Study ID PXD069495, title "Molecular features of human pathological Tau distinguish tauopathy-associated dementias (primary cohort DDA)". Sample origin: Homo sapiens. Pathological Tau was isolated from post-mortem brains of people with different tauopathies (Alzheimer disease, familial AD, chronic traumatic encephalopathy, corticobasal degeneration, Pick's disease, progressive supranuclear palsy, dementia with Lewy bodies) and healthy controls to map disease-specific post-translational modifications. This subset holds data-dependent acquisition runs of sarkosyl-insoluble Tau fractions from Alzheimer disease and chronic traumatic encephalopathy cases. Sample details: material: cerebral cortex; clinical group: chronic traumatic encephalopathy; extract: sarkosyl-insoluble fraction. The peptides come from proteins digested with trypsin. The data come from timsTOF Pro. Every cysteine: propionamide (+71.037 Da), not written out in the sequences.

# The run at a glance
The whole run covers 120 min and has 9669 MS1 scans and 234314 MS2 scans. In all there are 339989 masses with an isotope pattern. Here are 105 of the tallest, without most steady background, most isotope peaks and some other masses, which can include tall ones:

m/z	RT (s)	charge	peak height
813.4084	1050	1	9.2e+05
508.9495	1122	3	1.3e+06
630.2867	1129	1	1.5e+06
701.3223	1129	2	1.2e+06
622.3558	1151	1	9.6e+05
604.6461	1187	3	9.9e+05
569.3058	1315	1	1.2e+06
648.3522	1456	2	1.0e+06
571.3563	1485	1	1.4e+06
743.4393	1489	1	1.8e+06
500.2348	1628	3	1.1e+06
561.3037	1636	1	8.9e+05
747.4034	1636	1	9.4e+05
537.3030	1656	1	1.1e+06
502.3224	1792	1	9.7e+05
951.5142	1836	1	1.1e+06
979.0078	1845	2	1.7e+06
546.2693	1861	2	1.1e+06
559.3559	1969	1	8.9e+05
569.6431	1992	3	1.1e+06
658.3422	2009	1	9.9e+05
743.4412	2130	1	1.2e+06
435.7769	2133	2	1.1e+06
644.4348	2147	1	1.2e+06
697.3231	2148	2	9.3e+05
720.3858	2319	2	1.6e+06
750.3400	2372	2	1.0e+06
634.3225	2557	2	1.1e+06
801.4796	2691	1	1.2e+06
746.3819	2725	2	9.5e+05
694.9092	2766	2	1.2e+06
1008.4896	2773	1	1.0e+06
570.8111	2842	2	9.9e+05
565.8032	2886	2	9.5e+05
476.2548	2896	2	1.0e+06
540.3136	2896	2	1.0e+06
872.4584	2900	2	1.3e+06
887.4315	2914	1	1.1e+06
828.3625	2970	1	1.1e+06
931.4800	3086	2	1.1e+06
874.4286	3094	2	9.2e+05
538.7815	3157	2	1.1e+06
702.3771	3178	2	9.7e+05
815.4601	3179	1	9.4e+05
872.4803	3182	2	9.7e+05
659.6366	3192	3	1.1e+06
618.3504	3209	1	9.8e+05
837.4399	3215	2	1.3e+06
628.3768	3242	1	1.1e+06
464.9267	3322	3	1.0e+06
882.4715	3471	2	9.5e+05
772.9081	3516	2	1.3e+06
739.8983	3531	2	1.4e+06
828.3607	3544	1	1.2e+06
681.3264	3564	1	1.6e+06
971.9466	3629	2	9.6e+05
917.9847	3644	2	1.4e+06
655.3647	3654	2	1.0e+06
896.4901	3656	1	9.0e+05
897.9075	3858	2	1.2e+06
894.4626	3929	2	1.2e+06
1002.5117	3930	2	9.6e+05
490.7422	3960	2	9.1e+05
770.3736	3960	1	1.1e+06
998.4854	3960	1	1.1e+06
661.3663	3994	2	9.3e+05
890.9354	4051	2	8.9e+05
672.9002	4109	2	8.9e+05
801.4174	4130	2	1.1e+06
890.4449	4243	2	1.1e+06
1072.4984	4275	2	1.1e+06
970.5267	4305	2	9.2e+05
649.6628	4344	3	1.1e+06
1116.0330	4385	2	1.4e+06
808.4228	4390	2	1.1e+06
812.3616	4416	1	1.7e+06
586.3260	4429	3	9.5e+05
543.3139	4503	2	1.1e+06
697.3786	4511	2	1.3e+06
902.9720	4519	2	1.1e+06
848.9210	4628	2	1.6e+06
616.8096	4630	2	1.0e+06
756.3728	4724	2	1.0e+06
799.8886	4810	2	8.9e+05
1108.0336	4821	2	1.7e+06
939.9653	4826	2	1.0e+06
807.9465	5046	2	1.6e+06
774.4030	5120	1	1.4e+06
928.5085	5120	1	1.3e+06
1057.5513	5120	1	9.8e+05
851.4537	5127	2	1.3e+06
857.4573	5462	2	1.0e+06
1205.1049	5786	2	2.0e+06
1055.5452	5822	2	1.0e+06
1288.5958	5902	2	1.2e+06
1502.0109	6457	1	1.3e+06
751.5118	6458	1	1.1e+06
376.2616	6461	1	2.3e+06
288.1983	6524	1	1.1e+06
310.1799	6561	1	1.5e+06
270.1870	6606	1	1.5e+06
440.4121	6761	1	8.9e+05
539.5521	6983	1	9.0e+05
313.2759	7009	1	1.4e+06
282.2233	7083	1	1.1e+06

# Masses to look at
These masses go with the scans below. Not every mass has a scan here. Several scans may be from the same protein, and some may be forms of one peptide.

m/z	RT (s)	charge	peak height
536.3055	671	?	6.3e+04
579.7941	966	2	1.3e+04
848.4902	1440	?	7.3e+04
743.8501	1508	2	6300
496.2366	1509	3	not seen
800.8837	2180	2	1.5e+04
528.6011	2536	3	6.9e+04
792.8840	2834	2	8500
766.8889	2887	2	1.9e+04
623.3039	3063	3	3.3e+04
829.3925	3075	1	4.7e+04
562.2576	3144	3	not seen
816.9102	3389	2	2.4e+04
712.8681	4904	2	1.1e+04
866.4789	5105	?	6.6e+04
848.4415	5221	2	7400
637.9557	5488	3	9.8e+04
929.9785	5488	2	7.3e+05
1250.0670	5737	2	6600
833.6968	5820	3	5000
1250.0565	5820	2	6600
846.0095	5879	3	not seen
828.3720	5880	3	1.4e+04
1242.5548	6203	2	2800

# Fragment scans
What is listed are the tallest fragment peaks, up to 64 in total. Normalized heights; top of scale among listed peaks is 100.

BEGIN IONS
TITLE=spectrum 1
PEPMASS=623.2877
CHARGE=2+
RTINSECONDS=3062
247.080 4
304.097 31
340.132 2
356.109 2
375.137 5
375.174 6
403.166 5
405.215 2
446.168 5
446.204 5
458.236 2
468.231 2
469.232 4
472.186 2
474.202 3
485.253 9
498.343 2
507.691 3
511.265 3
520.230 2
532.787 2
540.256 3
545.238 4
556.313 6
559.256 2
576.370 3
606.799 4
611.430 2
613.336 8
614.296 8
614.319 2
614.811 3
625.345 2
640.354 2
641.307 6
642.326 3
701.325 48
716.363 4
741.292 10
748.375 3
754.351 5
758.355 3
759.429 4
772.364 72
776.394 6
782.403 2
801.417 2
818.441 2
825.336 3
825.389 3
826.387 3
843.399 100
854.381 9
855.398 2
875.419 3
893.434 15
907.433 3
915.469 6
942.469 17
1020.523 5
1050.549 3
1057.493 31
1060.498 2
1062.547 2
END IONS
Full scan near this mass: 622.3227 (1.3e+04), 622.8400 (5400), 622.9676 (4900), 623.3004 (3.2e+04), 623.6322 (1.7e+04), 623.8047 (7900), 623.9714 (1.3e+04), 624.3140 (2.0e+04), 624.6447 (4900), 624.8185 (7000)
Possible sequences:
#1 GMDVAASEFYR [0.99]
Interpreted peaks: 485.253 [y3]; 614.296 [y4]; 701.325 [y5]; 772.364 [y6]; 843.399 [y7]; 942.469 [y8]; 1057.493 [y9]; 304.097 [b3]; 403.166 [b4]; 474.202 [b5]; 545.238 [b6]; 468.231 [y3-NH3]; 754.351 [y6-H2O]; 825.389 [y7-H2O]; 826.387 [y7-NH3]; 446.204 [a5]

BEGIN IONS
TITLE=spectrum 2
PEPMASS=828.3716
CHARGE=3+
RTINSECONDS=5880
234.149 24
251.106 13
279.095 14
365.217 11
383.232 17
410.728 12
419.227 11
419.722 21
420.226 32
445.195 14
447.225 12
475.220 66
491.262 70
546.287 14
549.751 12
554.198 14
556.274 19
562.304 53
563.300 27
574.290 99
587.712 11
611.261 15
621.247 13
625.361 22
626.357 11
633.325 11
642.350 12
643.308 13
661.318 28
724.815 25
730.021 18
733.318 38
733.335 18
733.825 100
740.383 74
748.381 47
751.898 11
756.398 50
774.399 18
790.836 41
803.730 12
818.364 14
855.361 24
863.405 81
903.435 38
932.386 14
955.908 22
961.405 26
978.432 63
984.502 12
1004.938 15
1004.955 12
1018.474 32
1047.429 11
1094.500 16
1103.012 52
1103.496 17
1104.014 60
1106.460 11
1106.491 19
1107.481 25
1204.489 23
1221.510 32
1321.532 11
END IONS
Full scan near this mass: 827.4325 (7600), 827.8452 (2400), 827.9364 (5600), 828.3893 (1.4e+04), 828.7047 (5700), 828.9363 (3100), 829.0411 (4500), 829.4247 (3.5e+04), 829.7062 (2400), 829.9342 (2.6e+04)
Possible sequences:
#1 DYPVVSIEDPFDQDDWAAWSK [0.99]
Interpreted peaks: 234.149 [y2]; 420.226 [y3]; 491.262 [y4]; 562.304 [y5]; 748.381 [y6]; 863.405 [y7]; 978.432 [y8]; 1106.491 [y9]; 1221.510 [y10]; 611.261 [y10^2+]; 733.318 [y12^2+]; 790.836 [y13^2+]; 855.361 [y14^2+]; 1004.955 [y17^2+]; 1103.012 [y19^2+]; 279.095 [b2]; 475.220 [b4]; 574.290 [b5]; 661.318 [b6]; 774.399 [b7]; 903.435 [b8]; 1018.474 [b9]; 961.405 [y8-NH3]; 1204.489 [y10-NH3]; 724.815 [y12-NH3^2+]; 1094.500 [y19-NH3^2+]; 556.274 [b5-H2O]; 643.308 [b6-H2O]; 756.398 [b7-H2O]; 251.106 [a2]; 447.225 [a4]; 633.325 [a6]; 383.232 [internal-PVVS]; 445.195 [internal-SIED]

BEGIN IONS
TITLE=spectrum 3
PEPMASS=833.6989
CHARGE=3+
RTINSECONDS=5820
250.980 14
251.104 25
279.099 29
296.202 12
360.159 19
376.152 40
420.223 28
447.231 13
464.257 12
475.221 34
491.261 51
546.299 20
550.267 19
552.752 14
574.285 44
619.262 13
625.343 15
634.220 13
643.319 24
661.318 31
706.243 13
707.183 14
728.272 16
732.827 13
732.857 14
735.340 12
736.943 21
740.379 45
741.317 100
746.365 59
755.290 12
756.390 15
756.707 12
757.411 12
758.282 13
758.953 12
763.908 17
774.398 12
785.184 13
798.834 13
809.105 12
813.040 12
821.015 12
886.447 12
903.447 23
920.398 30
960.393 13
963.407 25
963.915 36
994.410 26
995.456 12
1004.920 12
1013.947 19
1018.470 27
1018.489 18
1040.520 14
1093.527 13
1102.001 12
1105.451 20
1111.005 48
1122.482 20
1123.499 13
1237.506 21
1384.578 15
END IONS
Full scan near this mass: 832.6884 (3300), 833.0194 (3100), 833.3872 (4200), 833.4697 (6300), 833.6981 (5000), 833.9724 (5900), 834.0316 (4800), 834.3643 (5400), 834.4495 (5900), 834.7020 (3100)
Compared with scan 2, the neutral mass is about 15.98 Da heavier. Recurring here: that scan's b4, b5, b6, b7, b8, b9, y3 and y4. Shifted by that mass, divided by the ion's charge: scan 2's y8 to 994.410, y9 to 1122.482, y10 to 1237.506, y10^2+ to 619.262, y12^2+ to 741.317.
Possible sequences:
#1 DYPVVSIEDPFDQDDW[+15.9949]AAWSK [0.70]
#2 none of these [0.30]
Interpreted peaks: 420.223 [y3]; 491.261 [y4]; 994.410 [y8]; 1122.482 [y9]; 1237.506 [y10]; 619.262 [y10^2+]; 1384.578 [y11]; 741.317 [y12^2+]; 798.834 [y13^2+]; 963.407 [y16^2+]; 1111.005 [y19^2+]; 279.099 [b2]; 376.152 [b3]; 475.221 [b4]; 574.285 [b5]; 661.318 [b6]; 774.398 [b7]; 903.447 [b8]; 1018.470 [b9]; 746.365 [y6-H2O]; 1105.451 [y9-NH3]; 1102.001 [y19-H2O^2+]; 756.390 [b7-H2O]; 251.104 [a2]; 963.915 [y16^2+ isotope]

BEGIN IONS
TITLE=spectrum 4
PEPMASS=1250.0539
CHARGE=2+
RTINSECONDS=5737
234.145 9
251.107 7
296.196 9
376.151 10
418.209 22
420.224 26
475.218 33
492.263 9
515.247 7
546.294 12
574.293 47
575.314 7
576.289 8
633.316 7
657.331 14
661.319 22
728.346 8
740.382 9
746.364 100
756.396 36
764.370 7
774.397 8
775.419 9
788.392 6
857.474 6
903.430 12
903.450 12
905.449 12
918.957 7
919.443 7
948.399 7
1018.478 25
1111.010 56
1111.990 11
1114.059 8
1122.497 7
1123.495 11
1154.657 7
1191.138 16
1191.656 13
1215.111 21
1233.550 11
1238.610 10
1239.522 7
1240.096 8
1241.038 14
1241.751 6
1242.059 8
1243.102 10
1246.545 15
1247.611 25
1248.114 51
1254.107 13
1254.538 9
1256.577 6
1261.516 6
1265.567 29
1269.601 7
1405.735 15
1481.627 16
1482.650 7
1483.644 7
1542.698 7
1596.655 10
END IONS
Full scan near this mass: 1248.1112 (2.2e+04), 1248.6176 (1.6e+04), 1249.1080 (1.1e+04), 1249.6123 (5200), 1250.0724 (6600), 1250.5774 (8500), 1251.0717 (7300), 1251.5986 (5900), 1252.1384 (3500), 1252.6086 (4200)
Relative to scan 2, this peptide measures about 16.00 Da heavier. Shared peaks include that scan's b4, b5, b6, b7, b8, b9, y2 and y3. Moved by the same mass, divided by the ion's charge: that scan's y6 to 764.370, y9 to 1122.497, y19^2+ to 1111.010.
Possible sequences:
#1 DYPVVSIEDPFDQDDW[+15.9949]AAWSK [0.70]
#2 none of these [0.30]
Interpreted peaks: 234.145 [y2]; 420.224 [y3]; 764.370 [y6]; 1122.497 [y9]; 1481.627 [y12]; 1596.655 [y13]; 1111.010 [y19^2+]; 376.151 [b3]; 475.218 [b4]; 574.293 [b5]; 661.319 [b6]; 774.397 [b7]; 903.450 [b8]; 1018.478 [b9]; 746.364 [y6-H2O]; 756.396 [b7-H2O]; 251.107 [a2]; 546.294 [a5]; 1241.038 [prec-H2O^2+]; 296.196 [internal-PVV]

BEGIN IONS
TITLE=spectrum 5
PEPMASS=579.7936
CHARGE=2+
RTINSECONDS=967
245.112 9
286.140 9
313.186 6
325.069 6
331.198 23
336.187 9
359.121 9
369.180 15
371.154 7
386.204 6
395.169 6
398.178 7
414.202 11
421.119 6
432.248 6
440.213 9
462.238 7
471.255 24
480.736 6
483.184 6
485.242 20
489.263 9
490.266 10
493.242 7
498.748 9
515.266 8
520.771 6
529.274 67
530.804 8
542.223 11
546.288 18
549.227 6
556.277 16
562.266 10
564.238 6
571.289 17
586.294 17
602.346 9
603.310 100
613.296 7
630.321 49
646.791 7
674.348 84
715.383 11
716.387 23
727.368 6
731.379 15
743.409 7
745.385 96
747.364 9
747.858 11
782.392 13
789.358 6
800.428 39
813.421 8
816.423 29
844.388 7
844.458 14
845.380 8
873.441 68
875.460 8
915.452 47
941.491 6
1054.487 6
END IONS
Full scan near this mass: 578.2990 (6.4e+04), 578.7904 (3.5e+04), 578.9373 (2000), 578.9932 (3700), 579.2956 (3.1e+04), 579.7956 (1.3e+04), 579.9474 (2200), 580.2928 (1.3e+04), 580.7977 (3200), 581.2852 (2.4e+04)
Possible sequences: no peptide assigned

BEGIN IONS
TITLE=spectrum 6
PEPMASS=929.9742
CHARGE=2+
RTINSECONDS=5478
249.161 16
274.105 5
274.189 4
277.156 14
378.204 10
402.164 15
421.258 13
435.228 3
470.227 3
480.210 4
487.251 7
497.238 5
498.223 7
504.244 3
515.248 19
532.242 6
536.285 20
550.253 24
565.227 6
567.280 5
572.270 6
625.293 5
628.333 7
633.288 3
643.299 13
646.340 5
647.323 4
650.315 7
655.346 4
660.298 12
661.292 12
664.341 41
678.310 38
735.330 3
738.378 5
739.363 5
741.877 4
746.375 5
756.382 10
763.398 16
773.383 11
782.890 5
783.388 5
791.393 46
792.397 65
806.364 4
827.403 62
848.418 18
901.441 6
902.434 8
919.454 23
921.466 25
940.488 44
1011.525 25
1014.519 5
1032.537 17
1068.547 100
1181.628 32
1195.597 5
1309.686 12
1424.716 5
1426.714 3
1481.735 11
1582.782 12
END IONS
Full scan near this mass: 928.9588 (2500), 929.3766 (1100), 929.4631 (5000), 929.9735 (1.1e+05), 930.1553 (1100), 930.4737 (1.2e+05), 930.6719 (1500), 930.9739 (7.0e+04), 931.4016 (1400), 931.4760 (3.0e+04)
Possible sequences:
#1 YITGDQLGALYQDFVR [0.99]
Interpreted peaks: 274.189 [y2]; 421.258 [y3]; 536.285 [y4]; 664.341 [y5]; 827.403 [y6]; 940.488 [y7]; 1011.525 [y8]; 1068.547 [y9]; 1181.628 [y10]; 1309.686 [y11]; 655.346 [y11^2+]; 1424.716 [y12]; 1481.735 [y13]; 1582.782 [y14]; 277.156 [b2]; 378.204 [b3]; 435.228 [b4]; 550.253 [b5]; 678.310 [b6]; 791.393 [b7]; 848.418 [b8]; 919.454 [b9]; 1032.537 [b10]; 1195.597 [b11]; 646.340 [y5-H2O]; 647.323 [y5-NH3]; 782.890 [y14-H2O^2+]; 783.388 [y14-NH3^2+]; 532.242 [b5-H2O]; 660.298 [b6-H2O]; 661.292 [b6-NH3]; 773.383 [b7-H2O]; 901.441 [b9-H2O]; 902.434 [b9-NH3]; 1014.519 [b10-H2O]; 249.161 [a2]; 650.315 [a6]; 763.398 [a7]; 921.466 [prec-NH3^2+]; 274.105 [internal-TGD]; 402.164 [internal-TGDQ]

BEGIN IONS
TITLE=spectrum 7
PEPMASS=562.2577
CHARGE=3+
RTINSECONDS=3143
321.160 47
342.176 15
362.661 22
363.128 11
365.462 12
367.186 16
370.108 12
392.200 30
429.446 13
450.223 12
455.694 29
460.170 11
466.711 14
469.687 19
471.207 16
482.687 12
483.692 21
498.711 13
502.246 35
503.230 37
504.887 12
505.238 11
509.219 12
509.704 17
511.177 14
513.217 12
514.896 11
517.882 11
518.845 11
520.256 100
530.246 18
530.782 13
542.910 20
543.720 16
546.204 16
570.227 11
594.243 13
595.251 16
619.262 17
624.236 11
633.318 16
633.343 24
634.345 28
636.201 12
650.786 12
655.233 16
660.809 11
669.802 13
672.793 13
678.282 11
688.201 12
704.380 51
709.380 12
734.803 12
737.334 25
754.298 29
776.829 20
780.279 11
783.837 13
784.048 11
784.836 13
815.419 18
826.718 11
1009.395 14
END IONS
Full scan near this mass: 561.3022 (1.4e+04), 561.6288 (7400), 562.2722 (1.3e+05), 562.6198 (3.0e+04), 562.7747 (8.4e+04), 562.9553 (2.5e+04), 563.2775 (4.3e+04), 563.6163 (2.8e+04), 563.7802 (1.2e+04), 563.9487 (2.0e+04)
Possible sequences:
#1 VNQIGSVTEAIQACK and an iron(III) ion in place of three protons (+52.911 Da), position not fixed by the fragments [0.90]
Interpreted peaks: 321.160 [y2]; 392.200 [y3]; 520.256 [y4]; 633.343 [y5]; 704.380 [y6]; 543.720 [y9^2+]; 342.176 [b3]; 502.246 [y4-H2O]; 503.230 [y4-NH3]; 784.836 [y14-NH3^2+]

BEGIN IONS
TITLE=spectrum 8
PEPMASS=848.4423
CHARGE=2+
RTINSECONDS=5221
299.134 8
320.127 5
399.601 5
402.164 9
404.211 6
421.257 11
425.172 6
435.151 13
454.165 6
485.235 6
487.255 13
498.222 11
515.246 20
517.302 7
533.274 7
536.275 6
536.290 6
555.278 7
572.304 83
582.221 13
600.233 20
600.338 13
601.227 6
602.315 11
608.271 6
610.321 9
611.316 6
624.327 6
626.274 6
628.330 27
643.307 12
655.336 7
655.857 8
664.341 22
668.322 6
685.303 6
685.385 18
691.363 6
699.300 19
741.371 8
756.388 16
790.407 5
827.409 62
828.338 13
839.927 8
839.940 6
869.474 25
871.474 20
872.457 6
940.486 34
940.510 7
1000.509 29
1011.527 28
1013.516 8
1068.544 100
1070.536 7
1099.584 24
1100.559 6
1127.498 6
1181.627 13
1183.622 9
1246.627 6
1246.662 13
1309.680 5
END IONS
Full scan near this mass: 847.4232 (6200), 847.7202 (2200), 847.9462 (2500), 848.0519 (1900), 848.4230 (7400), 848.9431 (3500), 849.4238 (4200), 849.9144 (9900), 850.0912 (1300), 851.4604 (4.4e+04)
Relative to scan 6, this peptide measures about 163.06 Da lighter. Shared peaks include that scan's y4, y5, y6, y7, y8, y9, y10 and y11. Shifted by that mass: scan 6's b6 to 515.246 (b5 here), b7 to 628.330 (b6 here), b9 to 756.388 (b8 here), b10 to 869.474 (b9 here).
Possible sequences:
#1 ITGDQLGALYQDFVR [0.99]
Interpreted peaks: 421.257 [y3]; 536.290 [y4]; 664.341 [y5]; 827.409 [y6]; 940.486 [y7]; 1011.527 [y8]; 1068.544 [y9]; 1181.627 [y10]; 1309.680 [y11]; 741.371 [y13^2+]; 515.246 [b5]; 628.330 [b6]; 756.388 [b8]; 869.474 [b9]; 498.222 [b5-NH3]; 610.321 [b6-H2O]; 668.322 [b7-NH3]; 487.255 [a5]; 600.338 [a6]; 839.927 [prec-NH3^2+]; 402.164 [internal-TGDQ]

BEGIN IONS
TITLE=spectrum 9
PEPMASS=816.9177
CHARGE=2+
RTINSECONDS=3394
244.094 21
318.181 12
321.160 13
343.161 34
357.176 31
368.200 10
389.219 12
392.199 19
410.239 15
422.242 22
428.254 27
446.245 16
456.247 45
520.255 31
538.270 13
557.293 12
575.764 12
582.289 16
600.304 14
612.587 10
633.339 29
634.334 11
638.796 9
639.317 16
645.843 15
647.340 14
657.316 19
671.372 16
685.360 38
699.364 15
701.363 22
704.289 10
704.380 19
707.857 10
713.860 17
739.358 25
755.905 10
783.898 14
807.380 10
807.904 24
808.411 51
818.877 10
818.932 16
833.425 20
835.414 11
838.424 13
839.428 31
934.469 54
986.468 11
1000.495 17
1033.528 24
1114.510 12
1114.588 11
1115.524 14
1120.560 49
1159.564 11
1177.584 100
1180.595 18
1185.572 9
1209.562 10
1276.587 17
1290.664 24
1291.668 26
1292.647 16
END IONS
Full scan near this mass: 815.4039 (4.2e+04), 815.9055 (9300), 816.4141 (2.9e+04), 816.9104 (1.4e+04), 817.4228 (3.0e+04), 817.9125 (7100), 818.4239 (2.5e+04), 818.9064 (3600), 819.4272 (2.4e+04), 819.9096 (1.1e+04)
Against scan 7, the neutral mass is about 51.93 Da lighter. The peaks in common include that scan's y2, y3, y4, y5 and y6.
Possible sequences:
#1 VN[+0.9840]QIGSVTEAIQACK [0.90]
#2 VNQ[+0.9840]IGSVTEAIQACK [0.10]
Positional isomers that this scan does not fully resolve.
Interpreted peaks under the best match: 321.160 [y2]; 392.199 [y3]; 520.255 [y4]; 633.339 [y5]; 704.380 [y6]; 833.425 [y7]; 934.469 [y8]; 1033.528 [y9]; 1120.560 [y10]; 1177.584 [y11]; 1290.664 [y12]; 645.843 [y12^2+]; 343.161 [b3]; 456.247 [b4]; 600.304 [b6]; 699.364 [b7]; 1000.495 [b10]; 1159.564 [y11-H2O]; 701.363 [y13-NH3^2+]; 582.289 [b6-H2O]; 671.372 [a7]; 807.904 [prec-H2O^2+]; 808.411 [prec-NH3^2+]; 244.094 [internal-N[+0.9840]Q]; 357.176 [internal-N[+0.9840]QI]; 1291.668 [y12 isotope]

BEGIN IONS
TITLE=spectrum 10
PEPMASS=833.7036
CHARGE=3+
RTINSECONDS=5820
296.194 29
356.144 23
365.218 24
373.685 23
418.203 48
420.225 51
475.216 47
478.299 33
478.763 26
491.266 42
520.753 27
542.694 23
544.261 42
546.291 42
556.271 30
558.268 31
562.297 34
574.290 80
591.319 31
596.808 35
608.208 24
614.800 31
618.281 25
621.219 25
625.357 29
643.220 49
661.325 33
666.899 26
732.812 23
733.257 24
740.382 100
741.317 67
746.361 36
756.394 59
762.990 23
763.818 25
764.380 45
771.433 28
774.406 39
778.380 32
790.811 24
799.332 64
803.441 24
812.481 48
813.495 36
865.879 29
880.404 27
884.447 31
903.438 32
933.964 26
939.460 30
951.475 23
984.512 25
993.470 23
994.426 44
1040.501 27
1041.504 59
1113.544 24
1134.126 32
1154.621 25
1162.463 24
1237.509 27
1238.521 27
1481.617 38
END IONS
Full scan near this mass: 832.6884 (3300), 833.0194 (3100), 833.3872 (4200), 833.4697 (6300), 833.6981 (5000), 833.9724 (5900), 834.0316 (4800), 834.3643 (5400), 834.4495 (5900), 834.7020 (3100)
Relative to scan 2, this peptide measures about 16.00 Da heavier. The peaks in common include that scan's b4, b5, b6, b7, b8, y3, y4 and y5. Moved by the same mass, divided by the ion's charge: scan 2's y6 to 764.380, y8 to 994.426, y10 to 1237.509, y12^2+ to 741.317.
Possible sequences:
#1 DYPVVSIEDPFDQDDW[+15.9949]AAWSK [0.90]
Interpreted peaks: 420.225 [y3]; 491.266 [y4]; 562.297 [y5]; 764.380 [y6]; 994.426 [y8]; 1237.509 [y10]; 1481.617 [y12]; 741.317 [y12^2+]; 475.216 [b4]; 574.290 [b5]; 661.325 [b6]; 774.406 [b7]; 903.438 [b8]; 746.361 [y6-H2O]; 373.685 [y6-H2O^2+]; 732.812 [y12-NH3^2+]; 556.271 [b5-H2O]; 756.394 [b7-H2O]; 546.291 [a5]; 296.194 [internal-PVV]; 625.357 [internal-PVVSIE]; 1238.521 [y10 isotope]

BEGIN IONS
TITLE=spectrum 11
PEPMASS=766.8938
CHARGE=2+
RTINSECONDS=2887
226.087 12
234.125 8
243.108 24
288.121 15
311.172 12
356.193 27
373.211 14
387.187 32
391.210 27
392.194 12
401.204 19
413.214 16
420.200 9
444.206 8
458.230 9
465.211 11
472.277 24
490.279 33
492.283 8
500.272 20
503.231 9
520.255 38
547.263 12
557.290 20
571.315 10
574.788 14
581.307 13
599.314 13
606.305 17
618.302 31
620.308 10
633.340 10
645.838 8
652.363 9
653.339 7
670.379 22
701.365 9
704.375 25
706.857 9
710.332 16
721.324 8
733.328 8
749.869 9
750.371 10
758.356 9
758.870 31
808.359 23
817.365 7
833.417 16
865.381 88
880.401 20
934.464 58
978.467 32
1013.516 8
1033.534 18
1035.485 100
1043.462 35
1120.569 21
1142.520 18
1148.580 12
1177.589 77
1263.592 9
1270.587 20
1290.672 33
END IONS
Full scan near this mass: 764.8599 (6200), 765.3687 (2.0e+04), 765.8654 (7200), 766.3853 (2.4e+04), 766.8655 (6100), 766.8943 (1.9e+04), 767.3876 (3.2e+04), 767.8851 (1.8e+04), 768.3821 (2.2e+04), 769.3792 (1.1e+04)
Against scan 9, this peptide measures about 100.05 Da lighter. Recurring here: that scan's y6, y7, y8, y9, y10, y11, y12 and y12^2+. Shifted by that mass: that scan's b3 to 243.108 (b2 here), b4 to 356.193 (b3 here), b7 to 599.314 (b6 here).
Possible sequences:
#1 NQIGSVTEAIQACK [0.99]
Interpreted peaks: 392.194 [y3]; 520.255 [y4]; 633.340 [y5]; 704.375 [y6]; 833.417 [y7]; 934.464 [y8]; 1033.534 [y9]; 1120.569 [y10]; 1177.589 [y11]; 1290.672 [y12]; 645.838 [y12^2+]; 243.108 [b2]; 356.193 [b3]; 413.214 [b4]; 599.314 [b6]; 1013.516 [b10]; 503.231 [y4-NH3]; 581.307 [b6-H2O]; 571.315 [a6]; 401.204 [internal-VTEA]

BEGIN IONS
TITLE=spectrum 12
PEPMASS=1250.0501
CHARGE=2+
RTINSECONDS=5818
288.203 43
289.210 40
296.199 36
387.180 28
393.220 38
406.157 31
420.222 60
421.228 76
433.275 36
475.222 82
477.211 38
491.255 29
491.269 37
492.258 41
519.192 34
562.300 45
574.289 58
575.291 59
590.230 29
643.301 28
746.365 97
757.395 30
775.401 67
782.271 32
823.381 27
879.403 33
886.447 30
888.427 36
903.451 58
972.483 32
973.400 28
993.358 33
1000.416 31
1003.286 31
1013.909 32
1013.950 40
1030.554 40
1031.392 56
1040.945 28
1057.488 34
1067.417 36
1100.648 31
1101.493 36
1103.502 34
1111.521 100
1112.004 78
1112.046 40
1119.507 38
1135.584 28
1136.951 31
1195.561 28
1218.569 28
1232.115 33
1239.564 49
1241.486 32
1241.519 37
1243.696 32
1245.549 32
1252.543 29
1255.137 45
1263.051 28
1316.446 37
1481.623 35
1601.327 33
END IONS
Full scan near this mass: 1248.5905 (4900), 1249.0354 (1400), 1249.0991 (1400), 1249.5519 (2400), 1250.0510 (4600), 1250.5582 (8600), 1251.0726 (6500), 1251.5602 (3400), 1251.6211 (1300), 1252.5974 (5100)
Possible sequences:
#1 DYPVVSIEDPFDQDDW[+15.9949]AAWSK [0.40]
#2 none of these [0.60]
Interpreted peaks: 420.222 [y3]; 562.300 [y5]; 879.403 [y7]; 1481.623 [y12]; 475.222 [b4]; 574.289 [b5]; 903.451 [b8]; 746.365 [y6-H2O]; 643.301 [b6-H2O]; 296.199 [internal-PVV]

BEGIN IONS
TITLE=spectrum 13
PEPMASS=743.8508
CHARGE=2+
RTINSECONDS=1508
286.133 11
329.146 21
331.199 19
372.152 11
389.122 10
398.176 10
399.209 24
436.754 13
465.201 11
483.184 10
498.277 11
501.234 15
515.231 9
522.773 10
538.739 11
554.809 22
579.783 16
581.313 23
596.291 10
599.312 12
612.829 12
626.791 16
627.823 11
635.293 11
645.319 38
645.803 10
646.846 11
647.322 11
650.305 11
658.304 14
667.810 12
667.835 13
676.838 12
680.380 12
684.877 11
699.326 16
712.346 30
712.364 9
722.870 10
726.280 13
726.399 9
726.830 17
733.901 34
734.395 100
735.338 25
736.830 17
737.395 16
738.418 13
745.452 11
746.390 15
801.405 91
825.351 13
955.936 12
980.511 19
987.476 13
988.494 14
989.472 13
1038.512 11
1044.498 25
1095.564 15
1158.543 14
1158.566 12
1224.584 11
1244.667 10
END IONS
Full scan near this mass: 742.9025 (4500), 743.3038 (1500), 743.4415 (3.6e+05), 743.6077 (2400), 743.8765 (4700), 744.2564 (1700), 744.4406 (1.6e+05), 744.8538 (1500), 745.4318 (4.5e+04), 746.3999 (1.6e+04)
Possible sequences:
#1 AQENGWGVM[+15.9949]VSHR [0.99]
Interpreted peaks: 399.209 [y3]; 498.277 [y4]; 645.319 [y5]; 801.405 [y7]; 987.476 [y8]; 1044.498 [y9]; 1158.543 [y10]; 579.783 [y10^2+]; 329.146 [b3]; 581.313 [y5-CH4SO]; 680.380 [y6-CH4SO]; 980.511 [y9-CH4SO]; 635.293 [y11-H2O^2+]; 699.326 [y12-H2O^2+]; 483.184 [b5-NH3]; 726.280 [b7-NH3]; 825.351 [b8-NH3]; 735.338 [prec-NH3^2+]; 372.152 [internal-QEN]

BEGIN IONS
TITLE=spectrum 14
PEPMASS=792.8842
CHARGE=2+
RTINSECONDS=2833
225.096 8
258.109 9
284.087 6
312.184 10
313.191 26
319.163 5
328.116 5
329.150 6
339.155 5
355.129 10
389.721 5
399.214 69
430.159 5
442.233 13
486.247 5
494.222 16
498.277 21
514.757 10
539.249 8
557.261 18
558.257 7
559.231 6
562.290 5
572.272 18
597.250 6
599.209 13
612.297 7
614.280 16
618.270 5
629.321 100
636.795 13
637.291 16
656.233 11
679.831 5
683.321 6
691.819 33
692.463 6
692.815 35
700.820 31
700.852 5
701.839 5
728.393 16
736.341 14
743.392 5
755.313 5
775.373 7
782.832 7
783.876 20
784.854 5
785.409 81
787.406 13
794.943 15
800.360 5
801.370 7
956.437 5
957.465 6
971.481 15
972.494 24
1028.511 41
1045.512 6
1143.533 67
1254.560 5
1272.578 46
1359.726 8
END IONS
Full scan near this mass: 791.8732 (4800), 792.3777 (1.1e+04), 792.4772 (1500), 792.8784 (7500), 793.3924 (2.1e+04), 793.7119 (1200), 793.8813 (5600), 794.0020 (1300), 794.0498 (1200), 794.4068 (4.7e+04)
Possible sequences:
#1 LAQEN[+0.9840]GWGVMVSHR [0.99]
Interpreted peaks: 312.184 [y2]; 399.214 [y3]; 498.277 [y4]; 629.321 [y5]; 728.393 [y6]; 785.409 [y7]; 971.481 [y8]; 486.247 [y8^2+]; 1028.511 [y9]; 514.757 [y9^2+]; 1143.533 [y10]; 572.272 [y10^2+]; 1272.578 [y11]; 636.795 [y11^2+]; 700.820 [y12^2+]; 736.341 [y13^2+]; 313.191 [b3]; 442.233 [b4]; 557.261 [b5]; 614.280 [b6]; 800.360 [b7]; 956.437 [b9]; 612.297 [y5-NH3]; 1254.560 [y11-H2O]; 691.819 [y12-H2O^2+]; 539.249 [b5-H2O]; 597.250 [b6-NH3]; 783.876 [prec-H2O^2+]; 225.096 [internal-SH]; 258.109 [internal-QE]; 430.159 [internal-QEN[+0.9840]G]; 637.291 [y11^2+ isotope]

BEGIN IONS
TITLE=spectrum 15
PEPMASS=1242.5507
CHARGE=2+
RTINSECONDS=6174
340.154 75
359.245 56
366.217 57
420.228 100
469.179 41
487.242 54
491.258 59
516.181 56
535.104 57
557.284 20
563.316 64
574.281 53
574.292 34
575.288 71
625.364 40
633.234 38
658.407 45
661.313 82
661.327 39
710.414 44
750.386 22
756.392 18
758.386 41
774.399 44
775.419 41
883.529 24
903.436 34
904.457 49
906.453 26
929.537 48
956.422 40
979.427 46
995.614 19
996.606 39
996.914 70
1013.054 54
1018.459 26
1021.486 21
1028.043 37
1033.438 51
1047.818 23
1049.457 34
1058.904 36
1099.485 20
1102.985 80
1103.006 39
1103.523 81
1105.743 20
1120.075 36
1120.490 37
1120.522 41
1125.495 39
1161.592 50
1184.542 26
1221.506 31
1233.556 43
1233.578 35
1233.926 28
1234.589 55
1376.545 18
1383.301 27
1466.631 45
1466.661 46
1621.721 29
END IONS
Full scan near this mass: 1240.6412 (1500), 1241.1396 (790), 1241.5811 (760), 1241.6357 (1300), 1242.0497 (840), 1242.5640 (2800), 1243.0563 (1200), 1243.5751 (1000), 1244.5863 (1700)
Possible sequences:
#1 DYPVVSIEDPFDQDDWAAWSK at M+1 [0.50]
#2 DYPVVSIEDPFDQ[+0.9840]DDWAAWSK [0.15]
#3 none of these [0.35]
Either deamidation, or the instrument picked a heavier isotope.
Interpreted peaks under the best match: 420.228 [y3]; 491.258 [y4]; 1221.506 [y10]; 1103.006 [y19^2+]; 1184.542 [y20^2+]; 574.292 [b5]; 661.313 [b6]; 774.399 [b7]; 903.436 [b8]; 1018.459 [b9]; 756.392 [b7-H2O]; 1233.556 [prec-NH3^2+]

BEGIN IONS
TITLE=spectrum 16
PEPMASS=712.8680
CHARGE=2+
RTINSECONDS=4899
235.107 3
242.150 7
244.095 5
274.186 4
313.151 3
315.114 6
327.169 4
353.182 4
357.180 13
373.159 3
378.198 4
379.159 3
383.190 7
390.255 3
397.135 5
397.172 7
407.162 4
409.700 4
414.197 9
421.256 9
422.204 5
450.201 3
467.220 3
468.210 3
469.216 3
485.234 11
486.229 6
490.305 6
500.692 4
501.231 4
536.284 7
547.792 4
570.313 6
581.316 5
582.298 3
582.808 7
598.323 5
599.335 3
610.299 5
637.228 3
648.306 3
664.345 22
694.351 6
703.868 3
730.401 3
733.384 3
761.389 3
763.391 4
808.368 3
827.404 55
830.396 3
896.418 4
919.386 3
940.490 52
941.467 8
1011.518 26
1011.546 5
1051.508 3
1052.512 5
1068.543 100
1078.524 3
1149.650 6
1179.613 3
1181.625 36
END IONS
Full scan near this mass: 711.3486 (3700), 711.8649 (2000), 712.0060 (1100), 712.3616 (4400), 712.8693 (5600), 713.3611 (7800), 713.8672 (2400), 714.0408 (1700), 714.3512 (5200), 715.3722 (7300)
Compared with scan 8, this peptide measures about 271.15 Da lighter. Recurring here: that scan's y3, y4, y5, y6, y7, y8, y9 and y10. Moved by the same mass: scan 8's b5 to 244.095 (b2 here), b6 to 357.180 (b3 here), b8 to 485.234 (b5 here), b9 to 598.323 (b6 here).
Possible sequences:
#1 DQLGALYQDFVR [0.99]
Interpreted peaks: 274.186 [y2]; 421.256 [y3]; 536.284 [y4]; 664.345 [y5]; 827.404 [y6]; 940.490 [y7]; 1011.518 [y8]; 1068.543 [y9]; 1181.625 [y10]; 244.095 [b2]; 357.180 [b3]; 414.197 [b4]; 485.234 [b5]; 598.323 [b6]; 761.389 [b7]; 1051.508 [y9-NH3]; 582.808 [y10-NH3^2+]; 397.172 [b4-NH3]; 467.220 [b5-H2O]; 468.210 [b5-NH3]; 733.384 [a7]; 703.868 [prec-H2O^2+]; 242.150 [internal-QL]

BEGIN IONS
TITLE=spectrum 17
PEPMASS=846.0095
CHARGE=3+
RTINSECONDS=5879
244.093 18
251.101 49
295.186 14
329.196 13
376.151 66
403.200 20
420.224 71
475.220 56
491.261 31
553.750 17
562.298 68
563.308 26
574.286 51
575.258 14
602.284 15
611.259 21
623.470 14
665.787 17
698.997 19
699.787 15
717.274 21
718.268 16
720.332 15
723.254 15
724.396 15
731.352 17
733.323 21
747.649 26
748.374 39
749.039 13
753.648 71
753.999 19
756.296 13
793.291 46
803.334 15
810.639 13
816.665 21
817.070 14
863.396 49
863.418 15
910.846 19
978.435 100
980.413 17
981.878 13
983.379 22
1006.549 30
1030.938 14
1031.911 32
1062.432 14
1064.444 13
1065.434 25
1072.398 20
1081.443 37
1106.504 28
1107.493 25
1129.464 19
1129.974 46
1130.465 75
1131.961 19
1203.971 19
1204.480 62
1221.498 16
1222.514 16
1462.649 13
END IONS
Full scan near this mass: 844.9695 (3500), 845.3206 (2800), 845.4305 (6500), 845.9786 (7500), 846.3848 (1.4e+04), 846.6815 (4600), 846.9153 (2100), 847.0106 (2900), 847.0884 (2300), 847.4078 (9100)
Compared with scan 2, this peptide measures about 52.91 Da heavier. Recurring here: scan 2's y5, y6, y7, y8, y9, y10, y10^2+ and y12^2+. Moved by the same mass, divided by the ion's charge: that scan's y19^2+ to 1129.464.
Possible sequences:
#1 DYPVVSIEDPFDQDDWAAWSK plus an iron(III) ion in place of three protons (+52.911 Da), site not determined [0.90]
Interpreted peaks: 420.224 [y3]; 491.261 [y4]; 562.298 [y5]; 748.374 [y6]; 863.396 [y7]; 978.435 [y8]; 1106.504 [y9]; 553.750 [y9^2+]; 1221.498 [y10]; 611.259 [y10^2+]; 733.323 [y12^2+]; 981.878 [y16^2+]; 1129.464 [y19^2+]; 376.151 [b3]; 475.220 [b4]; 574.286 [b5]; 403.200 [y3-NH3]; 731.352 [y6-NH3]; 1204.480 [y10-NH3]; 251.101 [a2]; 244.093 [internal-DQ]; 718.268 [internal-PFDQDD]; 1129.974 [y19^2+ isotope]

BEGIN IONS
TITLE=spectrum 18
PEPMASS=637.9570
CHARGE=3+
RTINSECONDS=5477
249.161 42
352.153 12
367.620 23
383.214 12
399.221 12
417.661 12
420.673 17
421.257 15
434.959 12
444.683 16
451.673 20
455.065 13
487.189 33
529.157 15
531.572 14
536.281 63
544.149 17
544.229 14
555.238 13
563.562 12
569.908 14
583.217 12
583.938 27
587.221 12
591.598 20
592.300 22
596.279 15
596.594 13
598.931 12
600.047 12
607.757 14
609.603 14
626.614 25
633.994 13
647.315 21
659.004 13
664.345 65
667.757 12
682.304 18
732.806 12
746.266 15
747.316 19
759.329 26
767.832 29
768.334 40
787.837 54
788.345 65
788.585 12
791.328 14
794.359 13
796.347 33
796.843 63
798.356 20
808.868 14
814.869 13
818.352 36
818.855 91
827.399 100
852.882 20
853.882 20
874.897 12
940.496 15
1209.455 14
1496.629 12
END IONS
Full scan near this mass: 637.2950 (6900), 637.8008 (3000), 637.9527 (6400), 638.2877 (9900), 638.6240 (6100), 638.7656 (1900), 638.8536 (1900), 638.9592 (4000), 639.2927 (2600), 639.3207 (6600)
Relative to scan 6, this peptide measures about 52.92 Da heavier. Recurring here: that scan's y3, y4, y5, y6 and y7.
Possible sequences:
#1 YITGDQLGALYQDFVR with an iron(III) ion in place of three protons (+52.911 Da); the site is not settled [0.90]
Interpreted peaks: 421.257 [y3]; 536.281 [y4]; 664.345 [y5]; 827.399 [y6]; 940.496 [y7]; 767.832 [y13^2+]; 818.352 [y14^2+]; 874.897 [y15^2+]; 647.315 [y5-NH3]; 759.329 [y13-NH3^2+]; 249.161 [a2]; 768.334 [y13^2+ isotope]

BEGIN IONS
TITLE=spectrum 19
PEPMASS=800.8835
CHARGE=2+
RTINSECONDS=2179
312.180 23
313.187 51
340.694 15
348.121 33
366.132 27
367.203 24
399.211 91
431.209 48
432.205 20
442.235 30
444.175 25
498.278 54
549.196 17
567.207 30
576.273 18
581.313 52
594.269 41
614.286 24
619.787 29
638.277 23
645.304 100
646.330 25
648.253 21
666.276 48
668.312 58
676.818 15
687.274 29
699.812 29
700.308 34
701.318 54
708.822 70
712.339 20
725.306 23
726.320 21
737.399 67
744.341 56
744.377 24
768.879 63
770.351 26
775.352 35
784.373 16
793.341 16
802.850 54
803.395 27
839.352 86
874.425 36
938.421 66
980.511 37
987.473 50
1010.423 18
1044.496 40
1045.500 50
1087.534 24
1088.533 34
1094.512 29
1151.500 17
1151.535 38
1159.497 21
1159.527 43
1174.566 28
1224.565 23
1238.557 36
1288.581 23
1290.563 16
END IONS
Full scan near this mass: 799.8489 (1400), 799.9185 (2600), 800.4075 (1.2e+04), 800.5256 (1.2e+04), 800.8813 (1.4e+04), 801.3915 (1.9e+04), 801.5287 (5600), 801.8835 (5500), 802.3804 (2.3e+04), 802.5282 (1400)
Compared with scan 14, the neutral mass is about 16.00 Da heavier. Recurring here: that scan's b3, b4, b6, y2, y3 and y4. Shifted by that mass: that scan's y6 to 744.377, y8 to 987.473, y9 to 1044.496, y10 to 1159.527, y11 to 1288.581.
Possible sequences:
#1 LAQEN[+0.9840]GWGVM[+15.9949]VSHR [0.95]
Interpreted peaks: 312.180 [y2]; 399.211 [y3]; 498.278 [y4]; 645.304 [y5]; 744.377 [y6]; 987.473 [y8]; 1044.496 [y9]; 1159.527 [y10]; 1288.581 [y11]; 708.822 [y12^2+]; 744.341 [y13^2+]; 313.187 [b3]; 442.235 [b4]; 614.286 [b6]; 581.313 [y5-CH4SO]; 784.373 [y7-NH3]; 980.511 [y9-CH4SO]; 676.818 [y12-CH4SO^2+]; 699.812 [y12-H2O^2+]; 700.308 [y12-NH3^2+]; 712.339 [y13-CH4SO^2+]; 839.352 [b8-H2O]; 938.421 [b9-H2O]; 768.879 [prec-CH4SO^2+]; 444.175 [internal-AQEN[+0.9840]]; 1045.500 [y9 isotope]

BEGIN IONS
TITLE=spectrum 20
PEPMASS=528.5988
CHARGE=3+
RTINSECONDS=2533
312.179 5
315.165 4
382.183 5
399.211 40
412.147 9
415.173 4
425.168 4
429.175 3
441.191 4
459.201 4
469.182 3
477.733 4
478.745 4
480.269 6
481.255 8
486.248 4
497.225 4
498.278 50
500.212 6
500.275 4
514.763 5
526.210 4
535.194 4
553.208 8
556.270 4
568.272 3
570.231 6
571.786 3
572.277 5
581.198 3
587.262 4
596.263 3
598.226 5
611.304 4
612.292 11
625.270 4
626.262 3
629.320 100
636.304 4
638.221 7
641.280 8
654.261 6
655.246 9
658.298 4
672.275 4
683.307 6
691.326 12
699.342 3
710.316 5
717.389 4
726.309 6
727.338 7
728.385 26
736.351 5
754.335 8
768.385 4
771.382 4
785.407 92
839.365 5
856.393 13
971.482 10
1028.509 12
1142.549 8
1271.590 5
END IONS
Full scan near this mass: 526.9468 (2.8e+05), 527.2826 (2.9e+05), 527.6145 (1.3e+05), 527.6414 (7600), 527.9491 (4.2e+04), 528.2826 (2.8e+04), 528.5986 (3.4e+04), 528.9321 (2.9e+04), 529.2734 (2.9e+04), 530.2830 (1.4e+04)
Relative to scan 14, the neutral mass is about 0.98 Da lighter. Recurring here: that scan's y4, y5, y6, y7, y8, y8^2+, y9 and y9^2+. Moved by the same mass, divided by the ion's charge: scan 14's b5 to 556.270, y10 to 1142.549, y10^2+ to 571.786, y11 to 1271.590, y11^2+ to 636.304.
Possible sequences:
#1 LAQENGWGVMVSHR [0.99]
Interpreted peaks: 312.179 [y2]; 399.211 [y3]; 498.278 [y4]; 629.320 [y5]; 315.165 [y5^2+]; 728.385 [y6]; 785.407 [y7]; 971.482 [y8]; 486.248 [y8^2+]; 1028.509 [y9]; 514.763 [y9^2+]; 1142.549 [y10]; 571.786 [y10^2+]; 1271.590 [y11]; 636.304 [y11^2+]; 556.270 [b5]; 856.393 [b8]; 382.183 [y3-NH3]; 480.269 [y4-H2O]; 481.255 [y4-NH3]; 611.304 [y5-H2O]; 612.292 [y5-NH3]; 768.385 [y7-NH3]; 477.733 [y8-NH3^2+]; 691.326 [y12-H2O^2+]; 727.338 [y13-NH3^2+]; 596.263 [b6-NH3]; 839.365 [b8-NH3]; 415.173 [internal-NGWG]; 429.175 [internal-QENG]

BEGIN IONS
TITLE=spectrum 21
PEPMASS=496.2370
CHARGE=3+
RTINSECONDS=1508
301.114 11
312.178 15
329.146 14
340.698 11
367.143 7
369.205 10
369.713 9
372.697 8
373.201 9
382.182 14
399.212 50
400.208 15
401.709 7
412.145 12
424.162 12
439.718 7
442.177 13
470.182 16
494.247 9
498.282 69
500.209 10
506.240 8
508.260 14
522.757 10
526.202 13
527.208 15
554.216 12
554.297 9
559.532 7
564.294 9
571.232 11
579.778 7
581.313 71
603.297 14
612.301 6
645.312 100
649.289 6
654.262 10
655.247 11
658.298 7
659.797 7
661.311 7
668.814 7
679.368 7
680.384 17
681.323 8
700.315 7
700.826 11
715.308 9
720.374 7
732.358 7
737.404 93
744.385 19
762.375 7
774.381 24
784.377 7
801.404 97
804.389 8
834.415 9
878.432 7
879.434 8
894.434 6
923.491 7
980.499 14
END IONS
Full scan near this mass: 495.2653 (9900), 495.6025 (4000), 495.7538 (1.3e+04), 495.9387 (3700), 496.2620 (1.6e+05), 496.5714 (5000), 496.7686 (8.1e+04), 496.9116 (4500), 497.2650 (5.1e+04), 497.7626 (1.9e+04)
The same neutral mass as scan 13, in a different charge state and at about the same time. Shared peaks include that scan's b3, y3, y4, y5, y7 and y10^2+.
Possible sequences:
#1 AQENGWGVM[+15.9949]VSHR [0.99]
Interpreted peaks: 312.178 [y2]; 399.212 [y3]; 498.282 [y4]; 645.312 [y5]; 744.385 [y6]; 372.697 [y6^2+]; 801.404 [y7]; 494.247 [y8^2+]; 522.757 [y9^2+]; 579.778 [y10^2+]; 329.146 [b3]; 500.209 [b5]; 382.182 [y3-NH3]; 581.313 [y5-CH4SO]; 680.384 [y6-CH4SO]; 340.698 [y6-CH4SO^2+]; 737.404 [y7-CH4SO]; 784.377 [y7-NH3]; 923.491 [y8-CH4SO]; 301.114 [internal-ENG]

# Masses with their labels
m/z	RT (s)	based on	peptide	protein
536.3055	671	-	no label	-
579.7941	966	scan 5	no label	-
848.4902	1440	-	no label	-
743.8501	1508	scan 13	AQENGWGVM[+15.9949]VSHR	ENO2
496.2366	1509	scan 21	AQENGWGVM[+15.9949]VSHR	ENO2
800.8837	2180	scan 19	LAQEN[+0.9840]GWGVM[+15.9949]VSHR	ENO2
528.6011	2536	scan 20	LAQENGWGVMVSHR	ENO2
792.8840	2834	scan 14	LAQEN[+0.9840]GWGVMVSHR	ENO2
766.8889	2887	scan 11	NQIGSVTEAIQACK	ENO2
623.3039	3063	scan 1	GMDVAASEFYR	ENO2 (or a close relative)
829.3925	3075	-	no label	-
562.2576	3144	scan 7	VNQIGSVTEAIQACK, carrying an iron(III) ion in place of three protons (+52.911 Da) at an undetermined site	ENO2
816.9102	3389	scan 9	VN[+0.9840]QIGSVTEAIQACK (site uncertain)	ENO2
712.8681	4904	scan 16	DQLGALYQDFVR	ENO2
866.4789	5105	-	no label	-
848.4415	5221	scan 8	ITGDQLGALYQDFVR	ENO2
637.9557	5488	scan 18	YITGDQLGALYQDFVR with an iron(III) ion in place of three protons (+52.911 Da); the site is not settled	ENO2
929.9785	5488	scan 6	YITGDQLGALYQDFVR	ENO2
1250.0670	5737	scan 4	DYPVVSIEDPFDQDDW[+15.9949]AAWSK (uncertain)	ENO2, if the peptide is right
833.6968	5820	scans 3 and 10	DYPVVSIEDPFDQDDW[+15.9949]AAWSK	ENO2
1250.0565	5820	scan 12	DYPVVSIEDPFDQDDW[+15.9949]AAWSK (only a guess)	ENO2, if the peptide is right
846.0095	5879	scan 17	DYPVVSIEDPFDQDDWAAWSK, carrying an iron(III) ion in place of three protons (+52.911 Da) at an undetermined site	ENO2
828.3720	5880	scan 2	DYPVVSIEDPFDQDDWAAWSK	ENO2
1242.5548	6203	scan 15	DYPVVSIEDPFDQDDWAAWSK at M+1 (only a guess)	ENO2, if the peptide is right

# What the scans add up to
- Scans 1, 2, 6, 7, 8, 9, 10, 11, 13, 14, 16, 17, 18, 19, 20 and 21: 9 peptides of Gamma-enolase (ENO2, P09104). These scans cover residues 243-253, 270-306 and 344-372 of its 434 residues. 1 of the peptides could also come from a close relative. Scans 3, 4, 12 and 15 may belong here too.